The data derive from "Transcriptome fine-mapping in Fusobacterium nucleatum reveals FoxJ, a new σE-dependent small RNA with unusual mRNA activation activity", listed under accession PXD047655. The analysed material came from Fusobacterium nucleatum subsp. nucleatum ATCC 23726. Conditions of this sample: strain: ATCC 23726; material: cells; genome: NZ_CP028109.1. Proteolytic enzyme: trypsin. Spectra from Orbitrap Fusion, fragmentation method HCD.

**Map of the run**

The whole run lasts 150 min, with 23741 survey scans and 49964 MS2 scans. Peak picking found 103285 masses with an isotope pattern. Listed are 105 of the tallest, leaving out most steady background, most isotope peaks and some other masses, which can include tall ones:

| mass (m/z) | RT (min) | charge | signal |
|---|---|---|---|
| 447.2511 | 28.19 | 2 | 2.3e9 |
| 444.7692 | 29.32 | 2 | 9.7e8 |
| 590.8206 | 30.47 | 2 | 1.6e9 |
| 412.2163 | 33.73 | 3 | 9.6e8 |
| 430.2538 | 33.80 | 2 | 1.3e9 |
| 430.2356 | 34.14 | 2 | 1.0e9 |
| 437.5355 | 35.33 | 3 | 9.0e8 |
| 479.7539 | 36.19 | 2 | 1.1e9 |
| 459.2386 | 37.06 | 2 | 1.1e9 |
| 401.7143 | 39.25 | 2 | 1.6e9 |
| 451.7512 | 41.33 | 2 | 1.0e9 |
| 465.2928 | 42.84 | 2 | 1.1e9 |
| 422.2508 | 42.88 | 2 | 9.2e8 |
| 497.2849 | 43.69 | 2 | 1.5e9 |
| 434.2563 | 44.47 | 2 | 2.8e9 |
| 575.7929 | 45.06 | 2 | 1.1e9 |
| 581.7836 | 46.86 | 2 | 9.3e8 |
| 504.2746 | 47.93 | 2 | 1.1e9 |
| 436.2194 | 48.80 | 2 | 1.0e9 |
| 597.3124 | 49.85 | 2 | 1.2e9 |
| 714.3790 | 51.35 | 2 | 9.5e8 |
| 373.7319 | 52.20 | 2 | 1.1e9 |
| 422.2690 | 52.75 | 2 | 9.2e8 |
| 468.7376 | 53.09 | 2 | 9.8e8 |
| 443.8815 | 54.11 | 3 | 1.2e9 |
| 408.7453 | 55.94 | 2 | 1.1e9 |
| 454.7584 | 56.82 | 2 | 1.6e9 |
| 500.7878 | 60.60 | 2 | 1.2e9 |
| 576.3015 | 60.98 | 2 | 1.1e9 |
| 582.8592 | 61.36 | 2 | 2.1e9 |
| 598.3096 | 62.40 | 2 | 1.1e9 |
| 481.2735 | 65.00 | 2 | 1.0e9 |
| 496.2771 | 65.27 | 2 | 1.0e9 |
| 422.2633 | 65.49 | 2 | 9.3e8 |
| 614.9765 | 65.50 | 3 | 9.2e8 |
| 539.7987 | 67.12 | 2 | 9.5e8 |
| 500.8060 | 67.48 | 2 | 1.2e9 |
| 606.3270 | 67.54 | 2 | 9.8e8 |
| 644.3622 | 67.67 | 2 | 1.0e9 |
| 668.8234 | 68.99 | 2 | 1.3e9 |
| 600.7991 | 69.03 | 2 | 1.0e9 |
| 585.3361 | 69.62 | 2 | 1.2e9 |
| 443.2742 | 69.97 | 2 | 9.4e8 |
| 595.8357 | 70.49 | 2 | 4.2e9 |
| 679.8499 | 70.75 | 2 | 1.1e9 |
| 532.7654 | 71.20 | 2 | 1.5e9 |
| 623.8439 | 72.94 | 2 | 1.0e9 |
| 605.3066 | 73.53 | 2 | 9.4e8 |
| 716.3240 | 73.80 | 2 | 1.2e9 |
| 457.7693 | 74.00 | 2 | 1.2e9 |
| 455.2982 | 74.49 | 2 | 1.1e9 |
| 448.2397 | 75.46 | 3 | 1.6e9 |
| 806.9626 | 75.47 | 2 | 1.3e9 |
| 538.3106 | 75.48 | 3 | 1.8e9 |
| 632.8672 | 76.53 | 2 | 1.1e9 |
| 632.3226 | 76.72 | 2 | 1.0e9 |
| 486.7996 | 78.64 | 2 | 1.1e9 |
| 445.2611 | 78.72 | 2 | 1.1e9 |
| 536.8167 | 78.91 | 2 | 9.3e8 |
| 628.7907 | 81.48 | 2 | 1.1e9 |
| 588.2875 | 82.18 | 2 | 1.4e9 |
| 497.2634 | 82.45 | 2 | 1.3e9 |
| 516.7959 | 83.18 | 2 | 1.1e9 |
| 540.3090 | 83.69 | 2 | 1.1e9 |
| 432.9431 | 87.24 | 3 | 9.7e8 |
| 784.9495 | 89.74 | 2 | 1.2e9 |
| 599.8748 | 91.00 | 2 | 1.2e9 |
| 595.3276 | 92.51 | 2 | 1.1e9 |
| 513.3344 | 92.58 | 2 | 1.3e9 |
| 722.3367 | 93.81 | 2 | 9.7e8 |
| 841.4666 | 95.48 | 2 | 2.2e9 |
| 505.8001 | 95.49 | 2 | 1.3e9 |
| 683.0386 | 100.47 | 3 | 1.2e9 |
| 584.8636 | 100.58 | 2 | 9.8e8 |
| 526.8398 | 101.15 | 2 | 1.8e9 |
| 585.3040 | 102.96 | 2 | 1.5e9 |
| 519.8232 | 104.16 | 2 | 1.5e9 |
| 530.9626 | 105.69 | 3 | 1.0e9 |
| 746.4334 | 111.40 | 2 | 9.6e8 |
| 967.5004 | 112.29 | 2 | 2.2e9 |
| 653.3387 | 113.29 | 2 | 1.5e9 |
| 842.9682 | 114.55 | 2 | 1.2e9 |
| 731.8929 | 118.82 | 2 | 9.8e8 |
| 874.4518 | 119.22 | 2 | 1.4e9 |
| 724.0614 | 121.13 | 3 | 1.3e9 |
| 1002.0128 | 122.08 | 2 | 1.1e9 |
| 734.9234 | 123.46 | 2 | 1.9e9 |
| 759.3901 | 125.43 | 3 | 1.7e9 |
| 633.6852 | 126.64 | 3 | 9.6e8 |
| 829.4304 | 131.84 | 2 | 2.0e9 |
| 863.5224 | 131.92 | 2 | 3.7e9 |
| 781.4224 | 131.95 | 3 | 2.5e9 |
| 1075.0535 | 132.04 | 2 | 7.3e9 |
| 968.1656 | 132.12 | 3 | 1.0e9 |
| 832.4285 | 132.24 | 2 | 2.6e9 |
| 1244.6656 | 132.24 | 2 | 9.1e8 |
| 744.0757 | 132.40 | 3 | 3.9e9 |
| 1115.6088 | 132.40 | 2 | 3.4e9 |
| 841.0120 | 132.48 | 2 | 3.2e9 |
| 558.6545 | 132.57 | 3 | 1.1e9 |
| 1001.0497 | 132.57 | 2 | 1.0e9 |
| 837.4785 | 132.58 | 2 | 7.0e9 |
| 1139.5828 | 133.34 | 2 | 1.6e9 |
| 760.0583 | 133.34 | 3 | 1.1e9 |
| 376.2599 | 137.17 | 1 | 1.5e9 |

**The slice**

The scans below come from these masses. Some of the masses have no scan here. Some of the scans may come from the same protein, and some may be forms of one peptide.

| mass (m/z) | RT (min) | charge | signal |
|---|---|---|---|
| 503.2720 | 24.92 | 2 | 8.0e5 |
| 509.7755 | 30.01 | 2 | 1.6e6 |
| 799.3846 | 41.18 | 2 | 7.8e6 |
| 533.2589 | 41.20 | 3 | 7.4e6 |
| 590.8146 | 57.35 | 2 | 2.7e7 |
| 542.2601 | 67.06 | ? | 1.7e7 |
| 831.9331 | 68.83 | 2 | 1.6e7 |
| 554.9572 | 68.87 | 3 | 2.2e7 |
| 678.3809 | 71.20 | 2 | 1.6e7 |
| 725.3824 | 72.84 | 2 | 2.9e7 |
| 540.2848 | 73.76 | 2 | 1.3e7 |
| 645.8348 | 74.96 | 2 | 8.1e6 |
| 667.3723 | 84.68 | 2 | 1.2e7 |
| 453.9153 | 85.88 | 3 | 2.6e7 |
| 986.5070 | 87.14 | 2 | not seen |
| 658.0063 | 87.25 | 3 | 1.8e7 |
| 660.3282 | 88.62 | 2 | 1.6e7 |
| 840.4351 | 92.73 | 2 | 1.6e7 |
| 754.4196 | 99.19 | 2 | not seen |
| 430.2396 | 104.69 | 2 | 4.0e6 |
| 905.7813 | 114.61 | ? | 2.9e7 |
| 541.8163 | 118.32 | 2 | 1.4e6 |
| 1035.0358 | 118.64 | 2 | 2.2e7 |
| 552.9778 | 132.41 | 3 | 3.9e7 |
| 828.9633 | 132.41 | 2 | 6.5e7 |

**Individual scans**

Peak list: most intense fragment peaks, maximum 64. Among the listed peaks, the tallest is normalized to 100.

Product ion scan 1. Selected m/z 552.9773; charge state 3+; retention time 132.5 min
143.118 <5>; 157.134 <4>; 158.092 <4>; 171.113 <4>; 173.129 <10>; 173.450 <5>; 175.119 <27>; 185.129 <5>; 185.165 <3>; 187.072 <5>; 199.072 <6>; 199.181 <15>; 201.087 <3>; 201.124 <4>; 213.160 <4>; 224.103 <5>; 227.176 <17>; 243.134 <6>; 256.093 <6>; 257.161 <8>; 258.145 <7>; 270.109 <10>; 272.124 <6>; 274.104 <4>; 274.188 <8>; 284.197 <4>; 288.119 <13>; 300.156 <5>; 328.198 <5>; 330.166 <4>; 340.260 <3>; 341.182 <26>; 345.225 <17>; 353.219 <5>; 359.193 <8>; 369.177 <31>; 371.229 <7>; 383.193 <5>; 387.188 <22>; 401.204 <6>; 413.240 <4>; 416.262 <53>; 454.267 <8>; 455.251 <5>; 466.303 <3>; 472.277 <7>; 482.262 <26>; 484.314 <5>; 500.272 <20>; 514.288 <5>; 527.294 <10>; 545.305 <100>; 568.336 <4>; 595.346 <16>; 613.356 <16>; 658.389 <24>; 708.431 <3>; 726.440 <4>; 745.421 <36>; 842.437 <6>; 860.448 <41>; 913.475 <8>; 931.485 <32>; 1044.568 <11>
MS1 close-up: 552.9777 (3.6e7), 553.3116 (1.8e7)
Peptide: ESAVILLADSIEAAVR 99%
Marked peaks:
  175.12 y1
  274.19 y2
  345.23 y3
  416.26 y4
  545.31 y5
  658.39 y6
  745.42 y7
  860.45 y8
  931.49 y9
  1044.57 y10
  288.12 b3
  387.19 b4
  500.27 b5
  613.36 b6
  726.44 b7
  158.09 y1-NH3
  257.16 y2-NH3
  328.20 y3-NH3
  527.29 y5-H2O
  842.44 y8-H2O
  913.48 y9-H2O
  199.07 b2-H2O
  270.11 b3-H2O
  369.18 b4-H2O
  482.26 b5-H2O
  595.35 b6-H2O
  708.43 b7-H2O
  359.19 a4
  472.28 a5
  143.12 int AV-CO
  157.13 int LA-CO
  171.11 int AV
  173.13 int SI-CO
  185.13 int LA
  185.17 int VI-CO
  187.07 int AD
  199.18 int IL-CO
  201.09 int EA
  201.12 int SI
  213.16 int VI
  227.18 int IL
  243.13 int IE
  256.09 int ADS-H2O
  258.15 int SAV
  272.12 int EAA
  274.10 int ADS
  284.20 int AVI
  300.16 int LAD
  330.17 int SIE
  340.26 int ILL
  371.23 int SAVI
  401.20 int SIEA
  413.24 int LLAD

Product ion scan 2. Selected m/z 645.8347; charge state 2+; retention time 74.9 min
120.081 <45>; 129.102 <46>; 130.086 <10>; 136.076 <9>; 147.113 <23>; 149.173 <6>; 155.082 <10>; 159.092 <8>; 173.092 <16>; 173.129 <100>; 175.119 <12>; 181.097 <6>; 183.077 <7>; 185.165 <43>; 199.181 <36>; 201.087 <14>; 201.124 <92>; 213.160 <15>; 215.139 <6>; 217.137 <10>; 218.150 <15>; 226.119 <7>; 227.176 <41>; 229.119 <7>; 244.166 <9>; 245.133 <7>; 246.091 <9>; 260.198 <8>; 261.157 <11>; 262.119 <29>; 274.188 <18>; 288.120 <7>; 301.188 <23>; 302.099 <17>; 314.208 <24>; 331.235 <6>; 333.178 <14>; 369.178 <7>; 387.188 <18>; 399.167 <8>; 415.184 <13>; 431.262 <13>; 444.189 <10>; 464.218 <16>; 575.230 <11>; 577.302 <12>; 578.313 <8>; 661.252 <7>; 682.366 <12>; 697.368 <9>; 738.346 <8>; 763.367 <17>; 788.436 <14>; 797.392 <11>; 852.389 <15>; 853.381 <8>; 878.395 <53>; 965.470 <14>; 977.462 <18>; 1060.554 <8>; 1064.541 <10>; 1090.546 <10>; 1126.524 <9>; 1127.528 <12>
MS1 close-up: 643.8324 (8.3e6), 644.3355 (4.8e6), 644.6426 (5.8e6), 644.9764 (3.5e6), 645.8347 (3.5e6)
Peptide: TVLVN(+0.98)GELMDAK 99%
Marked peaks:
  147.11 y1
  218.15 y2
  333.18 y3
  464.22 y4
  577.30 y5
  763.37 y7
  878.40 y8
  977.46 y9
  1090.55 y10
  201.12 b2
  314.21 b3
  129.10 y1-H2O
  130.09 y1-NH3
  1127.53 b11-NH3
  173.13 a2
  302.10 int N(+0.98)GE
  415.18 int N(+0.98)GEL

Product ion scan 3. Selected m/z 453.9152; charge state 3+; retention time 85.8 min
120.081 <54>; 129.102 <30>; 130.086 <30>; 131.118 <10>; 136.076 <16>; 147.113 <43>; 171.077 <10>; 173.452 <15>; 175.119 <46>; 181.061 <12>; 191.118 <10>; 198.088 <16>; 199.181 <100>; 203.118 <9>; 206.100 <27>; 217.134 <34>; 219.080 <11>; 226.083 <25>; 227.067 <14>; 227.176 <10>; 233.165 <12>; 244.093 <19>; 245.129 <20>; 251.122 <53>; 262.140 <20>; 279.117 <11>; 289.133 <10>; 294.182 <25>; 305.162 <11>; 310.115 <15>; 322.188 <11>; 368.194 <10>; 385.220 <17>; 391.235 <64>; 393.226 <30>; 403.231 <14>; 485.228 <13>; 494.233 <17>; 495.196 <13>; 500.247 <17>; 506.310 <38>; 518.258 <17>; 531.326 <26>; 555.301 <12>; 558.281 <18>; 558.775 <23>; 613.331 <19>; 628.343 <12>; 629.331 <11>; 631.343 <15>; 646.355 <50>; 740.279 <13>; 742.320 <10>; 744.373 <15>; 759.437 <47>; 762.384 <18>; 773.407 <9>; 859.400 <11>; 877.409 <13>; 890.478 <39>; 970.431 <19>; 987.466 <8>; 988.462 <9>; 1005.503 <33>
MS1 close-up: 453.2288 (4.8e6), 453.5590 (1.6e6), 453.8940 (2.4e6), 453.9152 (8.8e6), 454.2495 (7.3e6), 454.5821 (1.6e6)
Peptide: LIQDMIDRLDK 50% / IIQDMIDRLDK 50%
I/L variants: identical fragment masses.
Marked peaks for the leading candidate:
  147.11 y1
  262.14 y2
  531.33 y4
  646.36 y5
  759.44 y6
  890.48 y7
  1005.50 y8
  227.18 b2
  129.10 y1-H2O
  130.09 y1-NH3
  628.34 y5-H2O
  629.33 y5-NH3
  558.28 y9-H2O^2+
  558.78 y9-NH3^2+
  199.18 a2
  385.22 int IDR
  500.25 int DRLD

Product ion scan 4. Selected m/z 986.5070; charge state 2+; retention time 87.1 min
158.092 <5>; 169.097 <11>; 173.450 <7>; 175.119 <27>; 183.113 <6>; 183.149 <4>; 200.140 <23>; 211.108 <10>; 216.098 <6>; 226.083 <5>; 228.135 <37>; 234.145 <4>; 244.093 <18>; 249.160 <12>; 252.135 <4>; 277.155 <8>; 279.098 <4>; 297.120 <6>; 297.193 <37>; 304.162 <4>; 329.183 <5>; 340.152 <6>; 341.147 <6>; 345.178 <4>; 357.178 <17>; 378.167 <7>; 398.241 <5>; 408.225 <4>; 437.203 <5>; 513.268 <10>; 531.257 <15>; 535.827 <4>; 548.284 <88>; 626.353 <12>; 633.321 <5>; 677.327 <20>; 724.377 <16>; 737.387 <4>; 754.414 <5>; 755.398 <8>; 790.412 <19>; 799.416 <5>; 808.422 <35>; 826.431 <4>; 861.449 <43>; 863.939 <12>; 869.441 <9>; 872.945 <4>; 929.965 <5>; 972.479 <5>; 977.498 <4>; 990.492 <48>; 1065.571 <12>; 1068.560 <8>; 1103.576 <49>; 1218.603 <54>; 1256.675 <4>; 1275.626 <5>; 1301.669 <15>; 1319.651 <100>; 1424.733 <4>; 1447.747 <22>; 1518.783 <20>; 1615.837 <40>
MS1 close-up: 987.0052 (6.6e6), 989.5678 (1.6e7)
Peptide: INEPAKTDIEALEPFER 99%
Marked peaks:
  175.12 y1
  304.16 y2
  548.28 y4
  677.33 y5
  790.41 y6
  861.45 y7
  990.49 y8
  1103.58 y9
  1218.60 y10
  1319.65 y11
  1447.75 y12
  724.38 y12^2+
  1518.78 y13
  1615.84 y14
  808.42 y14^2+
  872.95 y15^2+
  929.97 y16^2+
  228.14 b2
  357.18 b3
  754.41 b7
  869.44 b8
  1424.73 b13
  158.09 y1-NH3
  531.26 y4-NH3
  972.48 y8-H2O
  799.42 y14-H2O^2+
  863.94 y15-H2O^2+
  211.11 b2-NH3
  340.15 b3-NH3
  437.20 b4-NH3
  737.39 b7-NH3
  200.14 a2
  329.18 a3
  977.50 prec-H2O^2+
  169.10 int PA
  216.10 int NE-CO
  226.08 int NE-H2O
  244.09 int NE
  297.19 int PAK
  341.15 int NEP
  345.18 int KTD
  398.24 int PAKT
  513.27 int PAKTD
  626.35 int PAKTDI

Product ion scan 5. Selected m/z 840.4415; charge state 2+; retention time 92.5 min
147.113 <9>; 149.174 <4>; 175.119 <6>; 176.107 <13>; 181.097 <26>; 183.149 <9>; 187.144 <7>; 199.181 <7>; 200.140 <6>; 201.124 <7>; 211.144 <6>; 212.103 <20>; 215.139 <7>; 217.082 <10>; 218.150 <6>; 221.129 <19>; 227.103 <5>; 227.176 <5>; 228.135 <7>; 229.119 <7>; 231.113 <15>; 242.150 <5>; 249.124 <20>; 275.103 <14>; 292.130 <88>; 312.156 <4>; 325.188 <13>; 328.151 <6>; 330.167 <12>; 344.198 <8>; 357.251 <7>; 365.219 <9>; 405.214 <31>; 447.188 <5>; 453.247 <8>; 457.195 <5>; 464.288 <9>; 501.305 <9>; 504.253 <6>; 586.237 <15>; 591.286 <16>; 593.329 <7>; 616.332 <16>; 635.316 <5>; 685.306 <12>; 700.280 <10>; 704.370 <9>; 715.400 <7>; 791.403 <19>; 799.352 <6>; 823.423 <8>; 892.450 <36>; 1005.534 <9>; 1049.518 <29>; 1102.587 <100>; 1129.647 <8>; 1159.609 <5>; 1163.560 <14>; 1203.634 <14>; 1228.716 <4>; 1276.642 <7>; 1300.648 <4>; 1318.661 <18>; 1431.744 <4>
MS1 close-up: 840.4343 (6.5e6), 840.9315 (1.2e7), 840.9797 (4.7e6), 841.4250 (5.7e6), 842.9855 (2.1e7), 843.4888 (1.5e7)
Peptide: FTIDTPITSLSGGQSR 90%
Marked peaks:
  175.12 y1
  504.25 y5
  591.29 y6
  704.37 y7
  791.40 y8
  892.45 y9
  1005.53 y10
  1102.59 y11
  1203.63 y12
  1318.66 y13
  1431.74 y14
  249.12 b2
  1300.65 y13-H2O
  231.11 b2-H2O
  344.20 b3-H2O
  221.13 a2
  312.16 int TID-H2O
  330.17 int TID

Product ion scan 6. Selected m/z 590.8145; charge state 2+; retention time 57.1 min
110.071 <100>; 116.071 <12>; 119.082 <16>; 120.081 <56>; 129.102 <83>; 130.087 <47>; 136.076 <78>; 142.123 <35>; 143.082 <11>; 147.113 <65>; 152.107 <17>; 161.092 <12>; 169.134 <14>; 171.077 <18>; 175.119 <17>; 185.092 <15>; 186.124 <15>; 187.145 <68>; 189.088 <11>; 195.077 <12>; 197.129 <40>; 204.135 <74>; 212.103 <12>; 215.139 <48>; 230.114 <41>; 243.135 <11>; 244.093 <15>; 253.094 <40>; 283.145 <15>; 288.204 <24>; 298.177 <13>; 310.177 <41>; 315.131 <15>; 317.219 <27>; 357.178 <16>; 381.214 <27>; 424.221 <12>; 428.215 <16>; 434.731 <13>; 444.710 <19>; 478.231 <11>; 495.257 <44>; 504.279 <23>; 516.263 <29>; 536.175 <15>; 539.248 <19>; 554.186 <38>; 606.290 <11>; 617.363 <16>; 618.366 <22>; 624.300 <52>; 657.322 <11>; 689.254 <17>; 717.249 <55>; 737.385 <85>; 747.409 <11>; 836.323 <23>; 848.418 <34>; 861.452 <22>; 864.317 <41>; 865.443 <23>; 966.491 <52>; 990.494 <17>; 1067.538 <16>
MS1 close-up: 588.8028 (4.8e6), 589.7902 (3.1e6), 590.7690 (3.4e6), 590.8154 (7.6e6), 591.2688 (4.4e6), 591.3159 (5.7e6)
Peptide: LTTQLENAYK 99%
Marked peaks:
  147.11 y1
  310.18 y2
  381.21 y3
  495.26 y4
  624.30 y5
  737.39 y6
  865.44 y7
  966.49 y8
  1067.54 y9
  215.14 b2
  129.10 y1-H2O
  130.09 y1-NH3
  478.23 y4-NH3
  606.29 y5-H2O
  848.42 y7-NH3
  424.22 y7-H2O^2+
  197.13 b2-H2O
  298.18 b3-H2O
  187.15 a2
  212.10 int TQ-H2O
  230.11 int TQ
  243.14 int LE
  244.09 int EN
  315.13 int ENA
  357.18 int LEN
  428.22 int LENA
  136.08 imm Y
Apparently also in the isolation window: HDGEDYFIGK (2+, m/z 590.77): y2 204.14, b2 253.09, y3 317.22, b5 554.19, b6 717.25, b7 864.32

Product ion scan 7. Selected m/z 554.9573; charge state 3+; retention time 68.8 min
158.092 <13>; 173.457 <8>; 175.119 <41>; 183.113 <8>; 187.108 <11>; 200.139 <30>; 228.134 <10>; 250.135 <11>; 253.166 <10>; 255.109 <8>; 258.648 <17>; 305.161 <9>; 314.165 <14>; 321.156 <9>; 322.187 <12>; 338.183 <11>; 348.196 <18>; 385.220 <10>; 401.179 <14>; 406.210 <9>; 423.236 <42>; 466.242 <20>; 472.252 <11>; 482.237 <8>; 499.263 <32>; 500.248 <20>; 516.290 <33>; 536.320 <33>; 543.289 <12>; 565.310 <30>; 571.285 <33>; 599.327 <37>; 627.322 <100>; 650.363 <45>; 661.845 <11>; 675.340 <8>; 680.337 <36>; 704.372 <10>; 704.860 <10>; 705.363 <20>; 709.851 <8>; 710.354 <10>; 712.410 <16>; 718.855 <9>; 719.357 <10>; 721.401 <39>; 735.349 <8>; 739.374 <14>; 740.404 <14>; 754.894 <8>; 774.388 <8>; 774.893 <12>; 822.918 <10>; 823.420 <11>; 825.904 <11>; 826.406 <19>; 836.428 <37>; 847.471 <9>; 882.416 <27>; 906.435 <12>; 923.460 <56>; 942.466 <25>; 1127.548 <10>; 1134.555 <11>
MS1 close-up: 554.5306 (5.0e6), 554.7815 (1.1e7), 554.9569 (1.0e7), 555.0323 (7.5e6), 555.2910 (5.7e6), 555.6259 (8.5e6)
Peptide: IRDNQLSDANITFR 99%
Marked peaks:
  175.12 y1
  322.19 y2
  423.24 y3
  536.32 y4
  650.36 y5
  721.40 y6
  836.43 y7
  923.46 y8
  385.22 b3
  499.26 b4
  250.14 b4^2+
  627.32 b5
  314.17 b5^2+
  740.40 b6
  942.47 b8
  1127.55 b10
  158.09 y1-NH3
  305.16 y2-NH3
  406.21 y3-NH3
  704.37 y6-NH3
  906.44 y8-NH3
  253.17 b2-NH3
  482.24 b4-NH3
  599.33 a5
  712.41 a6
  200.14 int NI-CO
  228.13 int NI
Apparently also in the isolation window: DREVAPAWRPNGSVDVQYR (4+, m/z 554.53): y2 338.18, b3 401.18, y3 466.24, b4 500.25, y4 565.31, b5 571.29, y5 680.34, b7 739.37, y10 1134.56

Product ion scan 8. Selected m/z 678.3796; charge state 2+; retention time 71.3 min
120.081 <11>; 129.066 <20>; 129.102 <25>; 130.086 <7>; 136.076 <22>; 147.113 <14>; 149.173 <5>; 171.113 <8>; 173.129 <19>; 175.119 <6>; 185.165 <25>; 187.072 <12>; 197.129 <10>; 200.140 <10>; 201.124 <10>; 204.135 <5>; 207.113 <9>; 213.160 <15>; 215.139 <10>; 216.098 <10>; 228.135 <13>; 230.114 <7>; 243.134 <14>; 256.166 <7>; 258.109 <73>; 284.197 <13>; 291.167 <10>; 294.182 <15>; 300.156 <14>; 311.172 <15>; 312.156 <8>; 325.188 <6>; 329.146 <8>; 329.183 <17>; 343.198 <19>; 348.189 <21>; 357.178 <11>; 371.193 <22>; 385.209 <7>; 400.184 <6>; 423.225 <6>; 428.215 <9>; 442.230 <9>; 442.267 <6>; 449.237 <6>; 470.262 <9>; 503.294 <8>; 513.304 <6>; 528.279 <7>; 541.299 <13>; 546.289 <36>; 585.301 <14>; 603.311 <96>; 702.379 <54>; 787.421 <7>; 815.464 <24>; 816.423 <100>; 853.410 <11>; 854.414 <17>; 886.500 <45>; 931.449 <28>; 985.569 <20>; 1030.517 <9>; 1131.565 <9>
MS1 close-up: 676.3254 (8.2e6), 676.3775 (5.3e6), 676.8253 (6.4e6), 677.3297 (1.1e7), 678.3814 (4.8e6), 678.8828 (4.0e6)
Peptide: AGEIVAIVGPTGSGK 99%
Marked peaks:
  147.11 y1
  204.14 y2
  291.17 y3
  348.19 y4
  449.24 y5
  546.29 y6
  603.31 y7
  702.38 y8
  815.46 y9
  886.50 y10
  985.57 y11
  129.07 b2
  258.11 b3
  371.19 b4
  470.26 b5
  541.30 b6
  129.10 y1-H2O
  130.09 y1-NH3
  528.28 y6-H2O
  585.30 y7-H2O
  230.11 a3
  343.20 a4
  442.27 a5
  513.30 a6
  171.11 int VA
  185.17 int IV-CO
  187.07 int GE
  213.16 int IV
  215.14 int EI-CO
  243.13 int EI
  284.20 int IVA
  300.16 int GEI
  400.18 int PTGSG

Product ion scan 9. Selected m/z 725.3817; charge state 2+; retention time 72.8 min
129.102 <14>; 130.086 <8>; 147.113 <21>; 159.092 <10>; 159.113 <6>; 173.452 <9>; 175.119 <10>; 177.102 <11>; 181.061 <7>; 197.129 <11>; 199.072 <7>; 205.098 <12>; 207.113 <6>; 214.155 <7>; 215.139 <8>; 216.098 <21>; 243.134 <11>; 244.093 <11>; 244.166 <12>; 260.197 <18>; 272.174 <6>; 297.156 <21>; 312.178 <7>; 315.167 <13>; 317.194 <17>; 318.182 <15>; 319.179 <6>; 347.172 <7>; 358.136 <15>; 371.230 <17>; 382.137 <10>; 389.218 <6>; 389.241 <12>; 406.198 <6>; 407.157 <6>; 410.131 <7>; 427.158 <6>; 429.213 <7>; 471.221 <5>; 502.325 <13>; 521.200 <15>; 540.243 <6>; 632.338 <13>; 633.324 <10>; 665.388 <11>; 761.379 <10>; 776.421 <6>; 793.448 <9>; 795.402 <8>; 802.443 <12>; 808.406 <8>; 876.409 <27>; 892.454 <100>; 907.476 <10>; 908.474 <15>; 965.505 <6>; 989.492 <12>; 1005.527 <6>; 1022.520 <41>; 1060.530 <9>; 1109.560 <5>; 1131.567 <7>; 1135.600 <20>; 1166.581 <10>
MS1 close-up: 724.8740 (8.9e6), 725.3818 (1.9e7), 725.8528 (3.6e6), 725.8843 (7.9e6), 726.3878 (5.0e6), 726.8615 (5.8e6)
Peptide: VSQINDQYIEIK 99%
Marked peaks:
  147.11 y1
  260.20 y2
  389.24 y3
  502.33 y4
  665.39 y5
  793.45 y6
  908.47 y7
  1022.52 y8
  1135.60 y9
  632.34 y10^2+
  315.17 b3
  129.10 y1-H2O
  130.09 y1-NH3
  371.23 y3-H2O
  776.42 y6-NH3
  297.16 b3-H2O
  159.11 a2
  358.14 int NDQ
  406.20 int YIE
  407.16 int DQY
  471.22 int QIND
  521.20 int NDQY
Apparently also in the isolation window: GFIAALDQSGGSTPK (2+, m/z 724.88): b2 205.10, y2 244.17, b3 318.18, b4 389.22, y7 633.32, y8 761.38, y9 876.41, y10 989.49, y11 1060.53, y12 1131.57

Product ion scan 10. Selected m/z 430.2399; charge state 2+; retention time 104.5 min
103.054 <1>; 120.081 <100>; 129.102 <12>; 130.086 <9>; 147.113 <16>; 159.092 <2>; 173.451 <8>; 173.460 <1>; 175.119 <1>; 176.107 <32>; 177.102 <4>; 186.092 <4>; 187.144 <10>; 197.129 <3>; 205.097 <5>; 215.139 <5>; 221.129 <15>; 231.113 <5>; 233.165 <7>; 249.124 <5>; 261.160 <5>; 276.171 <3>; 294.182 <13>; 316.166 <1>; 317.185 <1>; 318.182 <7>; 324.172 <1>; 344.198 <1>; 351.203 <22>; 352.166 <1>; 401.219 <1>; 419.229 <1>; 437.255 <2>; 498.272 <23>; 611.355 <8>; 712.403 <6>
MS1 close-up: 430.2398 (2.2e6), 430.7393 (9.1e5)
Peptide: FTIFGFK 99%
Marked peaks:
  147.11 y1
  294.18 y2
  351.20 y3
  498.27 y4
  611.36 y5
  712.40 y6
  249.12 b2
  129.10 y1-H2O
  130.09 y1-NH3
  276.17 y2-H2O
  231.11 b2-H2O
  344.20 b3-H2O
  221.13 a2
  177.10 int FG-CO
  187.14 int TI-CO
  197.13 int TI-H2O
  205.10 int FG
  215.14 int TI
  233.17 int IF-CO
  261.16 int IF
  318.18 int IFG
  352.17 int FGF
  419.23 int TIFG
  120.08 imm F

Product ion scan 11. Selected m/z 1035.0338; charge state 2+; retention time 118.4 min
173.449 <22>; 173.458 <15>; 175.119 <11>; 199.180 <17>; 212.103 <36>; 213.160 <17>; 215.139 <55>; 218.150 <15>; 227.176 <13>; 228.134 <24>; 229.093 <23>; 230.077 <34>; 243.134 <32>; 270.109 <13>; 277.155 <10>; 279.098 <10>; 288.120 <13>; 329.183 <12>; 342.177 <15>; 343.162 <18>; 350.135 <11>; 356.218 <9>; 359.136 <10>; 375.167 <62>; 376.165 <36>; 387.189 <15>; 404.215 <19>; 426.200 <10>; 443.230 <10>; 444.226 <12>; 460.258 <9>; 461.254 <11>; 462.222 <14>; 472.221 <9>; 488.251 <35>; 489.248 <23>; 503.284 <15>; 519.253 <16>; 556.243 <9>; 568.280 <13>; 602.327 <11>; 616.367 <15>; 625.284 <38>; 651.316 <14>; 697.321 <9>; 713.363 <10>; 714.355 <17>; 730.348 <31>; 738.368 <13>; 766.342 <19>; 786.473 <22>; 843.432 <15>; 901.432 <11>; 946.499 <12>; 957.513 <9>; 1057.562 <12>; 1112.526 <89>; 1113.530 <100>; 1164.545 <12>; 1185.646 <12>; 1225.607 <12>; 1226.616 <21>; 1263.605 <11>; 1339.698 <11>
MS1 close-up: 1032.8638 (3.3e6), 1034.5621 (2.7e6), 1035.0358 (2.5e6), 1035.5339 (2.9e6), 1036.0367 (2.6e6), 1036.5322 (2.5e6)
Peptide: EIINNFLIPNYIYDEAK 50% / EILNNFLIPNYIYDEAK 50%
I/L variants: identical fragment masses.
Marked peaks for the leading candidate:
  218.15 y2
  462.22 y4
  625.28 y5
  738.37 y6
  901.43 y7
  1112.53 y9
  1225.61 y10
  243.13 b2
  356.22 b3
  329.18 y3-H2O
  713.36 b6-H2O
  215.14 a2
  342.18 int INN
  375.17 int PNY
  376.17 int NNF
  488.25 int IPNY
  489.25 int INNF
  651.32 int PNYIY
  766.34 int PNYIYD
  1113.53 y9 13C

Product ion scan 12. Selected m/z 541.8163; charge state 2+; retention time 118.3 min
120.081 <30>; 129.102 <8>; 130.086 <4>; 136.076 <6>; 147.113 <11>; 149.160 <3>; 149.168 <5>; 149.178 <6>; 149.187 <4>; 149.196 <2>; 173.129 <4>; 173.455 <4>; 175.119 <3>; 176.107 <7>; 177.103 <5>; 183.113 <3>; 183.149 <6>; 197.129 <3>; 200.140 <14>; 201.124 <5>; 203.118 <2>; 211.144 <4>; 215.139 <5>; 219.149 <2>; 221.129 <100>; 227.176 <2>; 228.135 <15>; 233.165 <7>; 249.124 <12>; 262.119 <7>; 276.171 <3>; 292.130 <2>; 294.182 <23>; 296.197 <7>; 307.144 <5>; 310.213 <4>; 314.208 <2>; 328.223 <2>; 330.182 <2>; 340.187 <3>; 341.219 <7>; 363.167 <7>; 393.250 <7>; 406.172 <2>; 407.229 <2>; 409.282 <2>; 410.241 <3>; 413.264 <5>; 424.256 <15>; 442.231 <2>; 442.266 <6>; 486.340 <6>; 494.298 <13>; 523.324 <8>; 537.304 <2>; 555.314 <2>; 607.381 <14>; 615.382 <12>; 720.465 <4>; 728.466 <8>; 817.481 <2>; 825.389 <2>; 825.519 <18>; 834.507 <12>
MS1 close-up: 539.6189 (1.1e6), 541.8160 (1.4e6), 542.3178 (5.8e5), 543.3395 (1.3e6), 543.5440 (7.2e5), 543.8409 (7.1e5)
Peptide: TFNILTVFK 99%
Marked peaks:
  147.11 y1
  294.18 y2
  393.25 y3
  494.30 y4
  607.38 y5
  720.47 y6
  834.51 y7
  249.12 b2
  363.17 b3
  129.10 y1-H2O
  130.09 y1-NH3
  276.17 y2-H2O
  817.48 y7-NH3
  221.13 a2
  173.13 int TV-CO
  183.11 int TV-H2O
  197.13 int LT-H2O
  200.14 int NI-CO
  201.12 int TV
  215.14 int LT
  227.18 int IL
  228.14 int NI
  262.12 int FN
  296.20 int LTV-H2O
  310.21 int ILT-H2O
  314.21 int LTV
  328.22 int ILT
  341.22 int NIL
  442.27 int NILT
  120.08 imm F

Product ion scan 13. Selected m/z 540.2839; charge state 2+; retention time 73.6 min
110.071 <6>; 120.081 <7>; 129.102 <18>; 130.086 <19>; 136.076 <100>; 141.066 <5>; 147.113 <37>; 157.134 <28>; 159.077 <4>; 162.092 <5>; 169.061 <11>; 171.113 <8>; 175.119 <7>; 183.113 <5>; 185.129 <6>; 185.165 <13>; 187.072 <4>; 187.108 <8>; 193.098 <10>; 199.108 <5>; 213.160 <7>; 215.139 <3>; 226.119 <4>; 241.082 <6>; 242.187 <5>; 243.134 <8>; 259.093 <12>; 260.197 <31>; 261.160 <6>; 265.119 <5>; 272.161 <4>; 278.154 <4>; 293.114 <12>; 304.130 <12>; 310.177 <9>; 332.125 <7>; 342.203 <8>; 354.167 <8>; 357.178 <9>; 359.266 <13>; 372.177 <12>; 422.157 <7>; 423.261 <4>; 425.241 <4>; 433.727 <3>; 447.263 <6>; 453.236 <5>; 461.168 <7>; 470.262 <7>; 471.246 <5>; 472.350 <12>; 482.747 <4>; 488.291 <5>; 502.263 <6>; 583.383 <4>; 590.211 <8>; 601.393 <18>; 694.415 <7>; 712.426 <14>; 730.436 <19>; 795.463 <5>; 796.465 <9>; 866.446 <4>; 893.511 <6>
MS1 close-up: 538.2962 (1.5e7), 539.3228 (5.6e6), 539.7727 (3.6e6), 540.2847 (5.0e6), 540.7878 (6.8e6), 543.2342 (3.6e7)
Peptide: EGYEELVIK 99%
Marked peaks:
  147.11 y1
  260.20 y2
  359.27 y3
  472.35 y4
  601.39 y5
  730.44 y6
  187.07 b2
  129.10 y1-H2O
  130.09 y1-NH3
  242.19 y2-H2O
  583.38 y5-H2O
  712.43 y6-H2O
  169.06 b2-H2O
  332.13 b3-H2O
  461.17 b4-H2O
  590.21 b5-H2O
  159.08 a2
  185.17 int LV-CO
  213.16 int LV
  215.14 int EL-CO
  241.08 int EE-H2O
  243.13 int EL
  259.09 int EE
  265.12 int YE-CO
  293.11 int YE
  342.20 int ELV
  354.17 int EEL-H2O
  372.18 int EEL
  422.16 int YEE
  471.25 int EELV
  136.08 imm Y
Apparently also in the isolation window: ALPTSAIIYK (2+, m/z 538.82): b2 185.13, y2 310.18, y3 423.26, b5 470.26, y6 694.42, y7 795.46

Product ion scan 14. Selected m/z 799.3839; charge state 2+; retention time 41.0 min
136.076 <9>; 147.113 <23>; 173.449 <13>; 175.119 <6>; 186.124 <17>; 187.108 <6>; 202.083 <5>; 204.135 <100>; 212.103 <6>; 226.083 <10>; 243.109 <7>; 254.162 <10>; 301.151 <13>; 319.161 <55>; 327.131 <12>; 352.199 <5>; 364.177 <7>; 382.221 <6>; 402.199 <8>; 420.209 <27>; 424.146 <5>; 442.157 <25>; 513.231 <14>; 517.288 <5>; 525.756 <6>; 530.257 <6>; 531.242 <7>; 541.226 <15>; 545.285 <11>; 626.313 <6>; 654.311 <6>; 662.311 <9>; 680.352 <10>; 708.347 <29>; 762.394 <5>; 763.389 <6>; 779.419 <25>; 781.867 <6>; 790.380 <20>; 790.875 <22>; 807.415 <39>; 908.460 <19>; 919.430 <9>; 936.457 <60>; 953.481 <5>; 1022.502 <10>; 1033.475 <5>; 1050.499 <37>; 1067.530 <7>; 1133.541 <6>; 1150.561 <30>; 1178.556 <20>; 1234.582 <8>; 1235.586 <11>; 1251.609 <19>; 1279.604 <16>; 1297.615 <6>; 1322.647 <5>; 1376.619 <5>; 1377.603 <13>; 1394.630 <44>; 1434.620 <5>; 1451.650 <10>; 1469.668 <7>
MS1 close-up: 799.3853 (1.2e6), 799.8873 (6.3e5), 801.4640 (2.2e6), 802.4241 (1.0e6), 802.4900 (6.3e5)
Peptide: RPQYYVENQTDGK 99%
Marked peaks:
  147.11 y1
  204.14 y2
  319.16 y3
  420.21 y4
  662.31 y6
  254.16 b2
  382.22 b3
  545.29 b4
  708.35 b5
  807.42 b6
  936.46 b7
  1050.50 b8
  525.76 b8^2+
  1178.56 b9
  1279.60 b10
  1394.63 b11
  1451.65 b12
  186.12 y2-H2O
  187.11 y2-NH3
  301.15 y3-H2O
  402.20 y4-H2O
  530.26 y5-H2O
  531.24 y5-NH3
  919.43 b7-NH3
  1033.48 b8-NH3
  1376.62 b11-H2O
  1377.60 b11-NH3
  1434.62 b12-NH3
  517.29 a4
  680.35 a5
  779.42 a6
  908.46 a7
  1022.50 a8
  1150.56 a9
  1251.61 a10
  790.38 prec-H2O^2+
  790.88 prec-NH3^2+
  243.11 int NQ
  136.08 imm Y

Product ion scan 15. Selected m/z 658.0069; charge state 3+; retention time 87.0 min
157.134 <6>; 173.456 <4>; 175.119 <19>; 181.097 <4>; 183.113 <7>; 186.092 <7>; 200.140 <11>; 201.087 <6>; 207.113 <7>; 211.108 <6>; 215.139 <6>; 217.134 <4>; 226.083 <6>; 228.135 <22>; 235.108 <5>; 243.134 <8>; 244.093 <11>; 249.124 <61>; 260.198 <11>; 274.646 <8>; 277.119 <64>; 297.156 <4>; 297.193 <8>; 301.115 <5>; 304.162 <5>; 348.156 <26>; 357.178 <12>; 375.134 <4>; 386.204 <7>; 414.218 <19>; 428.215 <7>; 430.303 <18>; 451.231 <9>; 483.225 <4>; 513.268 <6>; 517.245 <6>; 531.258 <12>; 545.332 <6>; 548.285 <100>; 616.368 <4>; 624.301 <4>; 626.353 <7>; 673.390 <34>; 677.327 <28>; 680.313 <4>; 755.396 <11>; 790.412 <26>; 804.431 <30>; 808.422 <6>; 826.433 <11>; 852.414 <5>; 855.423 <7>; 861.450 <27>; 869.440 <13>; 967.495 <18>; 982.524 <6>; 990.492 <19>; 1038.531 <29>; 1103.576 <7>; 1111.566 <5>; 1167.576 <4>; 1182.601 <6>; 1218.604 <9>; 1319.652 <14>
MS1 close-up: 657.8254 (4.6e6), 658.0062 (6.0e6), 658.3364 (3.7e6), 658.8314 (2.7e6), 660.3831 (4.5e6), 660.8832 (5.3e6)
The same neutral mass as scan 4, at another charge and at about the same time. Recurring here: scan 4's y5, y6, y7, y8, y9, y10, y11 and y14^2+.
Peptide: INEPAKTDIEALEPFER 99%
Marked peaks:
  175.12 y1
  304.16 y2
  451.23 y3
  548.29 y4
  274.65 y4^2+
  677.33 y5
  790.41 y6
  861.45 y7
  990.49 y8
  1103.58 y9
  1218.60 y10
  1319.65 y11
  808.42 y14^2+
  228.14 b2
  357.18 b3
  869.44 b8
  982.52 b9
  1111.57 b10
  1182.60 b11
  531.26 y4-NH3
  211.11 b2-NH3
  852.41 b8-NH3
  200.14 a2
  201.09 int EA
  215.14 int IE-CO
  226.08 int NE-H2O
  243.13 int IE
  244.09 int NE
  249.12 int FE-CO
  277.12 int FE
  297.19 int PAK
  513.27 int PAKTD
  626.35 int PAKTDI

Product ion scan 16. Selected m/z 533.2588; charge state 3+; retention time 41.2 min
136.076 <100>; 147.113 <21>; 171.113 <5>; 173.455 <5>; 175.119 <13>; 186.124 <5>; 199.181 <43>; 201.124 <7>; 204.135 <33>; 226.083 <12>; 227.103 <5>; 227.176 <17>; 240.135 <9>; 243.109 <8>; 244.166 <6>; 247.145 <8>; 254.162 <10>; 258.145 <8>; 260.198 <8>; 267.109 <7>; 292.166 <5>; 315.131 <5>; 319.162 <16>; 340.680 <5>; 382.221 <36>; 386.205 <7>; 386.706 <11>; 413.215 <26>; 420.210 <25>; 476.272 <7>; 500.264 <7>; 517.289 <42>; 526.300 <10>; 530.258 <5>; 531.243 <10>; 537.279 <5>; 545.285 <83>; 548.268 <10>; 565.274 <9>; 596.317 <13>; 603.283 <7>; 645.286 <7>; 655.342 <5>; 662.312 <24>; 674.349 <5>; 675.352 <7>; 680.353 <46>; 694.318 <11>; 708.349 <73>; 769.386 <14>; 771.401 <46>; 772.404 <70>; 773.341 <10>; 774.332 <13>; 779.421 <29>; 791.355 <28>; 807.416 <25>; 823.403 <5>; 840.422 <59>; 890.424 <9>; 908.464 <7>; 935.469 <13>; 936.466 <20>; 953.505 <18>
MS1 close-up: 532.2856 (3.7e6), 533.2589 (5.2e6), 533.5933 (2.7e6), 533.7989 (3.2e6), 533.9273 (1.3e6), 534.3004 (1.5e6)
The same neutral mass as scan 14, at another charge and at about the same time. Shared peaks include scan 14's b5, b6, b7, y1, y2, y3, y4 and y6.
Peptide: RPQYYVENQTDGK 99%
Marked peaks:
  147.11 y1
  204.14 y2
  319.16 y3
  420.21 y4
  548.27 y5
  662.31 y6
  791.36 y7
  890.42 y8
  254.16 b2
  382.22 b3
  545.29 b4
  708.35 b5
  807.42 b6
  936.47 b7
  186.12 y2-H2O
  530.26 y5-H2O
  531.24 y5-NH3
  645.29 y6-NH3
  773.34 y7-H2O
  774.33 y7-NH3
  517.29 a4
  680.35 a5
  779.42 a6
  908.46 a7
  243.11 int NQ
  136.08 imm Y
Apparently also in the isolation window: ILANEIHEK (2+, m/z 533.80): b2 227.18, y3 413.22, y4 526.30, y5 655.34, y6 769.39, y7 840.42, y8 953.51

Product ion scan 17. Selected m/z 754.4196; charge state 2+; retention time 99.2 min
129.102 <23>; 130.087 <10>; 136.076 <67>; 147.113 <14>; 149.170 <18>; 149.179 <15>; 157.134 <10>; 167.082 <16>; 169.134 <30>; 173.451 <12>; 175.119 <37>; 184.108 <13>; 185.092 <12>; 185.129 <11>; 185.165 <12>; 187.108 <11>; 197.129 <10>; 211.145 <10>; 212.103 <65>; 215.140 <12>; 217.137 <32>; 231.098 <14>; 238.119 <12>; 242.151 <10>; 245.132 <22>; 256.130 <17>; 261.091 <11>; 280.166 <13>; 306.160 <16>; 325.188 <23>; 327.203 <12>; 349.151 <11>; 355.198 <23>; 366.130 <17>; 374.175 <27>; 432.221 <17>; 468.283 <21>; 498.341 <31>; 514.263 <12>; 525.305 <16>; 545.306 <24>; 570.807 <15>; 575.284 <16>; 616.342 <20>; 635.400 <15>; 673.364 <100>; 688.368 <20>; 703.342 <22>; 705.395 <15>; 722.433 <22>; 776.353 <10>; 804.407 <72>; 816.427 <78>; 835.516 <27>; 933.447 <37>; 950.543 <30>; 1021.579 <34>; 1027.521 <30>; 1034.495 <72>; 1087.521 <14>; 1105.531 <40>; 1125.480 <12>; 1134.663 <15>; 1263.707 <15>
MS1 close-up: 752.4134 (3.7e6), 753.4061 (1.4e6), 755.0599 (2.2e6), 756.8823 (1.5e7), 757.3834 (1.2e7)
Peptide: LMELADLSHPLLR 99%
Marked peaks:
  175.12 y1
  498.34 y4
  635.40 y5
  722.43 y6
  835.52 y7
  950.54 y8
  1021.58 y9
  1134.66 y10
  1263.71 y11
  245.13 b2
  374.18 b3
  217.14 a2

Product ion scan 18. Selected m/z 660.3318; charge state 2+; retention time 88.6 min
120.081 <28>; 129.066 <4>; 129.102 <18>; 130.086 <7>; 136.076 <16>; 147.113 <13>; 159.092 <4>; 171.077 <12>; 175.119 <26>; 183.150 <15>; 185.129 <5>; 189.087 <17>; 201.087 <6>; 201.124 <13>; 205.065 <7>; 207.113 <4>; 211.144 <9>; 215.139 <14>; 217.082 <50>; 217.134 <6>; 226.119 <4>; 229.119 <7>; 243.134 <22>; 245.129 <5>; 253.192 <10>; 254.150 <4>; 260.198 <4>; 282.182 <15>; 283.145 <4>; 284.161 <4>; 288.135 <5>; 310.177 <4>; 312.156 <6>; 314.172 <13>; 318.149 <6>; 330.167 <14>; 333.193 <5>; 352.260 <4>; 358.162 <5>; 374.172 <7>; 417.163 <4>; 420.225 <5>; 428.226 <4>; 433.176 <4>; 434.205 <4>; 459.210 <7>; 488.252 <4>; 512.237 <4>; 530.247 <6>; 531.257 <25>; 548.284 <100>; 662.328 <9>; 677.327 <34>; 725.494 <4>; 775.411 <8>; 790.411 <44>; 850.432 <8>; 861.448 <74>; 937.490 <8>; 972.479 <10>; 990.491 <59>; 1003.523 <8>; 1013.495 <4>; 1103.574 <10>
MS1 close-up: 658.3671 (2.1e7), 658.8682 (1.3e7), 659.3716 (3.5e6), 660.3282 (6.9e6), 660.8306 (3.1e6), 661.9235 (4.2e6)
Compared with scan 15, the neutral mass is about 652.35 Da lighter. Shared peaks include that scan's y1, y4, y5, y6, y7, y8 and y9. Moved by the same mass: scan 15's b9 to 330.17 (b3 here), b10 to 459.21 (b4 here), b11 to 530.25 (b5 here).
Peptide: TDIEALEPFER 90%
Marked peaks:
  175.12 y1
  548.28 y4
  677.33 y5
  790.41 y6
  861.45 y7
  990.49 y8
  1103.57 y9
  217.08 b2
  330.17 b3
  459.21 b4
  530.25 b5
  434.21 y3-NH3
  531.26 y4-NH3
  972.48 y8-H2O
  312.16 b3-H2O
  512.24 b5-H2O
  189.09 a2
  185.13 int AL
  201.09 int EA
  201.12 int DI-CO
  215.14 int IE-CO
  217.13 int PF-CO
  229.12 int DI
  243.13 int IE
  245.13 int PF
  314.17 int IEA
  358.16 int DIE
  374.17 int EPF
  120.08 imm F
Apparently also in the isolation window: M(+15.99)GIDLLSFSGHK (2+, m/z 660.83): y1 147.11, b2 205.07, b3 318.15, y4 428.23, b4 433.18, y6 662.33, y7 775.41, y9 1003.52

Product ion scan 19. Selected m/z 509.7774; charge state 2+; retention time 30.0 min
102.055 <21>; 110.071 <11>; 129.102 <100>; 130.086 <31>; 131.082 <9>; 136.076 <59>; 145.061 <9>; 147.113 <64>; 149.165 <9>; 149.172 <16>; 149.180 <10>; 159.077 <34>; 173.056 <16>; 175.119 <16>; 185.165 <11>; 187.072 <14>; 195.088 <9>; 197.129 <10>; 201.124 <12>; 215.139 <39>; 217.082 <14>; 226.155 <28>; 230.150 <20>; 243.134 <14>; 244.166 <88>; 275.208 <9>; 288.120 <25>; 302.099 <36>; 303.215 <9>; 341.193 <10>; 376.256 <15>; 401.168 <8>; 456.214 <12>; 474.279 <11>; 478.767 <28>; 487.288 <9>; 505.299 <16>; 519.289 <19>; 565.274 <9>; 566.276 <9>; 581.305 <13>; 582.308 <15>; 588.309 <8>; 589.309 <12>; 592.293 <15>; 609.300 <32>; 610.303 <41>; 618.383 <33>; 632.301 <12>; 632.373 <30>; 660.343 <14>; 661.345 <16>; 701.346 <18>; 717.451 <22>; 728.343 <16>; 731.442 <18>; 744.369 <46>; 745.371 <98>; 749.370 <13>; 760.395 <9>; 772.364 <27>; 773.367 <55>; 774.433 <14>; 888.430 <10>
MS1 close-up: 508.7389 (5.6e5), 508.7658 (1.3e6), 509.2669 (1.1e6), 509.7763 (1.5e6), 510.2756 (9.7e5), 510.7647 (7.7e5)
Peptide: TGEVLTDRK 90%
Marked peaks:
  147.11 y1
  303.22 y2
  519.29 y4
  632.37 y5
  731.44 y6
  159.08 b2
  288.12 b3
  129.10 y1-H2O
  130.09 y1-NH3
  131.08 a2
  102.06 imm E

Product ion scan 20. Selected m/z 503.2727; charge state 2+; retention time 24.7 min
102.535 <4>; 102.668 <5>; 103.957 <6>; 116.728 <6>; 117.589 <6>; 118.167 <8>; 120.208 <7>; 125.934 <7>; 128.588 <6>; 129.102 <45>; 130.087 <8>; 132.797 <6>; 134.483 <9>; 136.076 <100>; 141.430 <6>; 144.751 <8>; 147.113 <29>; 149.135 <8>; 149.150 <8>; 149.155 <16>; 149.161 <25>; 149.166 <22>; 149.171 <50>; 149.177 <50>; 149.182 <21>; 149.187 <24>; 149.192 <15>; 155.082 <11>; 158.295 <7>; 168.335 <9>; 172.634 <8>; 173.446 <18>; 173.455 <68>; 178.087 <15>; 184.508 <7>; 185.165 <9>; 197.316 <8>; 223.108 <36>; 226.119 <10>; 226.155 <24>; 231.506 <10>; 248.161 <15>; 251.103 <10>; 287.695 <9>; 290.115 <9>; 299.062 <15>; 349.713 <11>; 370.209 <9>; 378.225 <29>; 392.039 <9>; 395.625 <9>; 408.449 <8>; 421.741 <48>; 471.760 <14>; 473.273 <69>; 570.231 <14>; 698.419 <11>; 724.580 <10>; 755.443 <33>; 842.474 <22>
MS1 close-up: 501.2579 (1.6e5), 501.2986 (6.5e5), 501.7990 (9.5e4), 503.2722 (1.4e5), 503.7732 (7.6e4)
Peptide: YSGPKPQTK 99%
Marked peaks:
  147.11 y1
  248.16 y2
  473.27 y4
  698.42 y6
  349.71 y6^2+
  755.44 y7
  378.23 y7^2+
  842.47 y8
  421.74 y8^2+
  251.10 b2
  129.10 y1-H2O
  130.09 y1-NH3
  290.12 b3-H2O
  223.11 a2
  370.21 int SGPK
  136.08 imm Y

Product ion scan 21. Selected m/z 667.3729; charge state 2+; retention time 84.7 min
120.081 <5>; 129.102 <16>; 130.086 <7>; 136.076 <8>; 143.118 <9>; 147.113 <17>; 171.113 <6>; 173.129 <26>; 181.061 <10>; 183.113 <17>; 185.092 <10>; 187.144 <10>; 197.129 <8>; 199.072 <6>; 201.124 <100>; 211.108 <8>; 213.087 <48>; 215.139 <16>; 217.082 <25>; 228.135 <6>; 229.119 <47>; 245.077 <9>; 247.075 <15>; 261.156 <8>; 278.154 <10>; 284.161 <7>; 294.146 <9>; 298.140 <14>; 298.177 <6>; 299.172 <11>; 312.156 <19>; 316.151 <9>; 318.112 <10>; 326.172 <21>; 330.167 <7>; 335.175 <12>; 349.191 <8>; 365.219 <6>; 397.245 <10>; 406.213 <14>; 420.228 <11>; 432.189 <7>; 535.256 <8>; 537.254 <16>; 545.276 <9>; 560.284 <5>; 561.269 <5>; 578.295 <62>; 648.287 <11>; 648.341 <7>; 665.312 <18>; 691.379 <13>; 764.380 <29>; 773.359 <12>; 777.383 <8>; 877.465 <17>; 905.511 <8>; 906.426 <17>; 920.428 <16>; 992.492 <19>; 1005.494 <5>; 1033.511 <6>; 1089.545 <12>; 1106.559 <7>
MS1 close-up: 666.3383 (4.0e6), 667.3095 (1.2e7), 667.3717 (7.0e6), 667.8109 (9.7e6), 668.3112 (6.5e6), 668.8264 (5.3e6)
Peptide: VESITLLPGYNK 99%
Marked peaks:
  147.11 y1
  261.16 y2
  578.30 y5
  691.38 y6
  905.51 y8
  229.12 b2
  316.15 b3
  129.10 y1-H2O
  130.09 y1-NH3
  561.27 y5-NH3
  211.11 b2-H2O
  298.14 b3-H2O
  201.12 a2
  312.16 int ESI-H2O
  330.17 int ESI
  432.19 int PGYN
  136.08 imm Y
Apparently also in the isolation window: DEPDIVQMAGMK (2+, m/z 667.31): b2 245.08, y2 278.15, y3 335.18, y4 406.21, y5 537.25, y6 665.31, y7 764.38, y8 877.47, y9 992.49, y10 1089.55

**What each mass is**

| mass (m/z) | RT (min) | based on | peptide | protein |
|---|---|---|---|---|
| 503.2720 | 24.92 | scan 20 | YSGPKPQTK | 7TM-HD extracellular (D5RBJ7) |
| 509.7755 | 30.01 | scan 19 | TGEVLTDRK | 7TM-HD extracellular (D5RBJ7) |
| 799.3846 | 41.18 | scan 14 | RPQYYVENQTDGK | 7TM-HD extracellular (D5RBJ7) |
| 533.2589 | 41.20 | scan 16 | RPQYYVENQTDGK | 7TM-HD extracellular (D5RBJ7) |
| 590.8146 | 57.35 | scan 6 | LTTQLENAYK | 7TM-HD extracellular (D5RBJ7) |
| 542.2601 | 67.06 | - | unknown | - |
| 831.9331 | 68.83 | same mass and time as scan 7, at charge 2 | IRDNQLSDANITFR | 7TM-HD extracellular (D5RBJ7) |
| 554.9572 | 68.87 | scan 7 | IRDNQLSDANITFR | 7TM-HD extracellular (D5RBJ7) |
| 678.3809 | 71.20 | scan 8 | AGEIVAIVGPTGSGK | ABC transporter, ATP-binding protein (D5REQ9) |
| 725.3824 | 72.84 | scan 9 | VSQINDQYIEIK | 7TM-HD extracellular (D5RBJ7) |
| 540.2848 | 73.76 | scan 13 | EGYEELVIK | ABC transporter, ATP-binding protein (D5REQ9) |
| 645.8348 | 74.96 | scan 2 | TVLVN(+0.98)GELMDAK | ABC transporter, ATP-binding protein (D5REQ9) |
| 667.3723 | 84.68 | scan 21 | VESITLLPGYNK | ABC transporter, ATP-binding protein (D5REQ9) |
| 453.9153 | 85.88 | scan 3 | LIQDMIDRLDK (I or L uncertain) | 7TM-HD extracellular (D5RBJ7) |
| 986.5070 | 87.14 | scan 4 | INEPAKTDIEALEPFER | 7TM-HD extracellular (D5RBJ7) |
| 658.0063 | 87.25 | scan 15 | INEPAKTDIEALEPFER | 7TM-HD extracellular (D5RBJ7) |
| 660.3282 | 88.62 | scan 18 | TDIEALEPFER | 7TM-HD extracellular (D5RBJ7) |
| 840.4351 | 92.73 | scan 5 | FTIDTPITSLSGGQSR | ABC transporter, ATP-binding protein (D5REQ9) |
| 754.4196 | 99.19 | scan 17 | LMELADLSHPLLR | 7TM-HD extracellular (D5RBJ7) |
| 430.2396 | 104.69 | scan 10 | FTIFGFK | 7TM-HD extracellular (D5RBJ7) |
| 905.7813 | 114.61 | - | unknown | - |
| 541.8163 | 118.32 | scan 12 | TFNILTVFK | 7TM-HD extracellular (D5RBJ7) |
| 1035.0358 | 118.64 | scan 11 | EIINNFLIPNYIYDEAK (I or L uncertain) | 7TM-HD extracellular (D5RBJ7) |
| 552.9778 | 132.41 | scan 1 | ESAVILLADSIEAAVR | 7TM-HD extracellular (D5RBJ7) |
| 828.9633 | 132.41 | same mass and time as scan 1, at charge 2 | ESAVILLADSIEAAVR | 7TM-HD extracellular (D5RBJ7) |

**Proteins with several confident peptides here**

- Scans 1, 3, 4, 6, 7, 9, 10, 11, 12, 14, 15, 16, 17, 18, 19 and 20: 14 peptides of 7TM-HD extracellular (HMPREF0397_0582, D5RBJ7). These scans cover residues 11-17, 95-105, 175-184, 196-229, 238-249, 257-265, 461-482, 530-542, 611-635 and 657-670 of its 697 residues.
- Scans 2, 5, 8, 13 and 21: 5 peptides of ABC transporter, ATP-binding protein (HMPREF0397_1694, D5REQ9). These scans cover residues 26-37, 42-65, 85-96 and 156-171 of its 283 residues.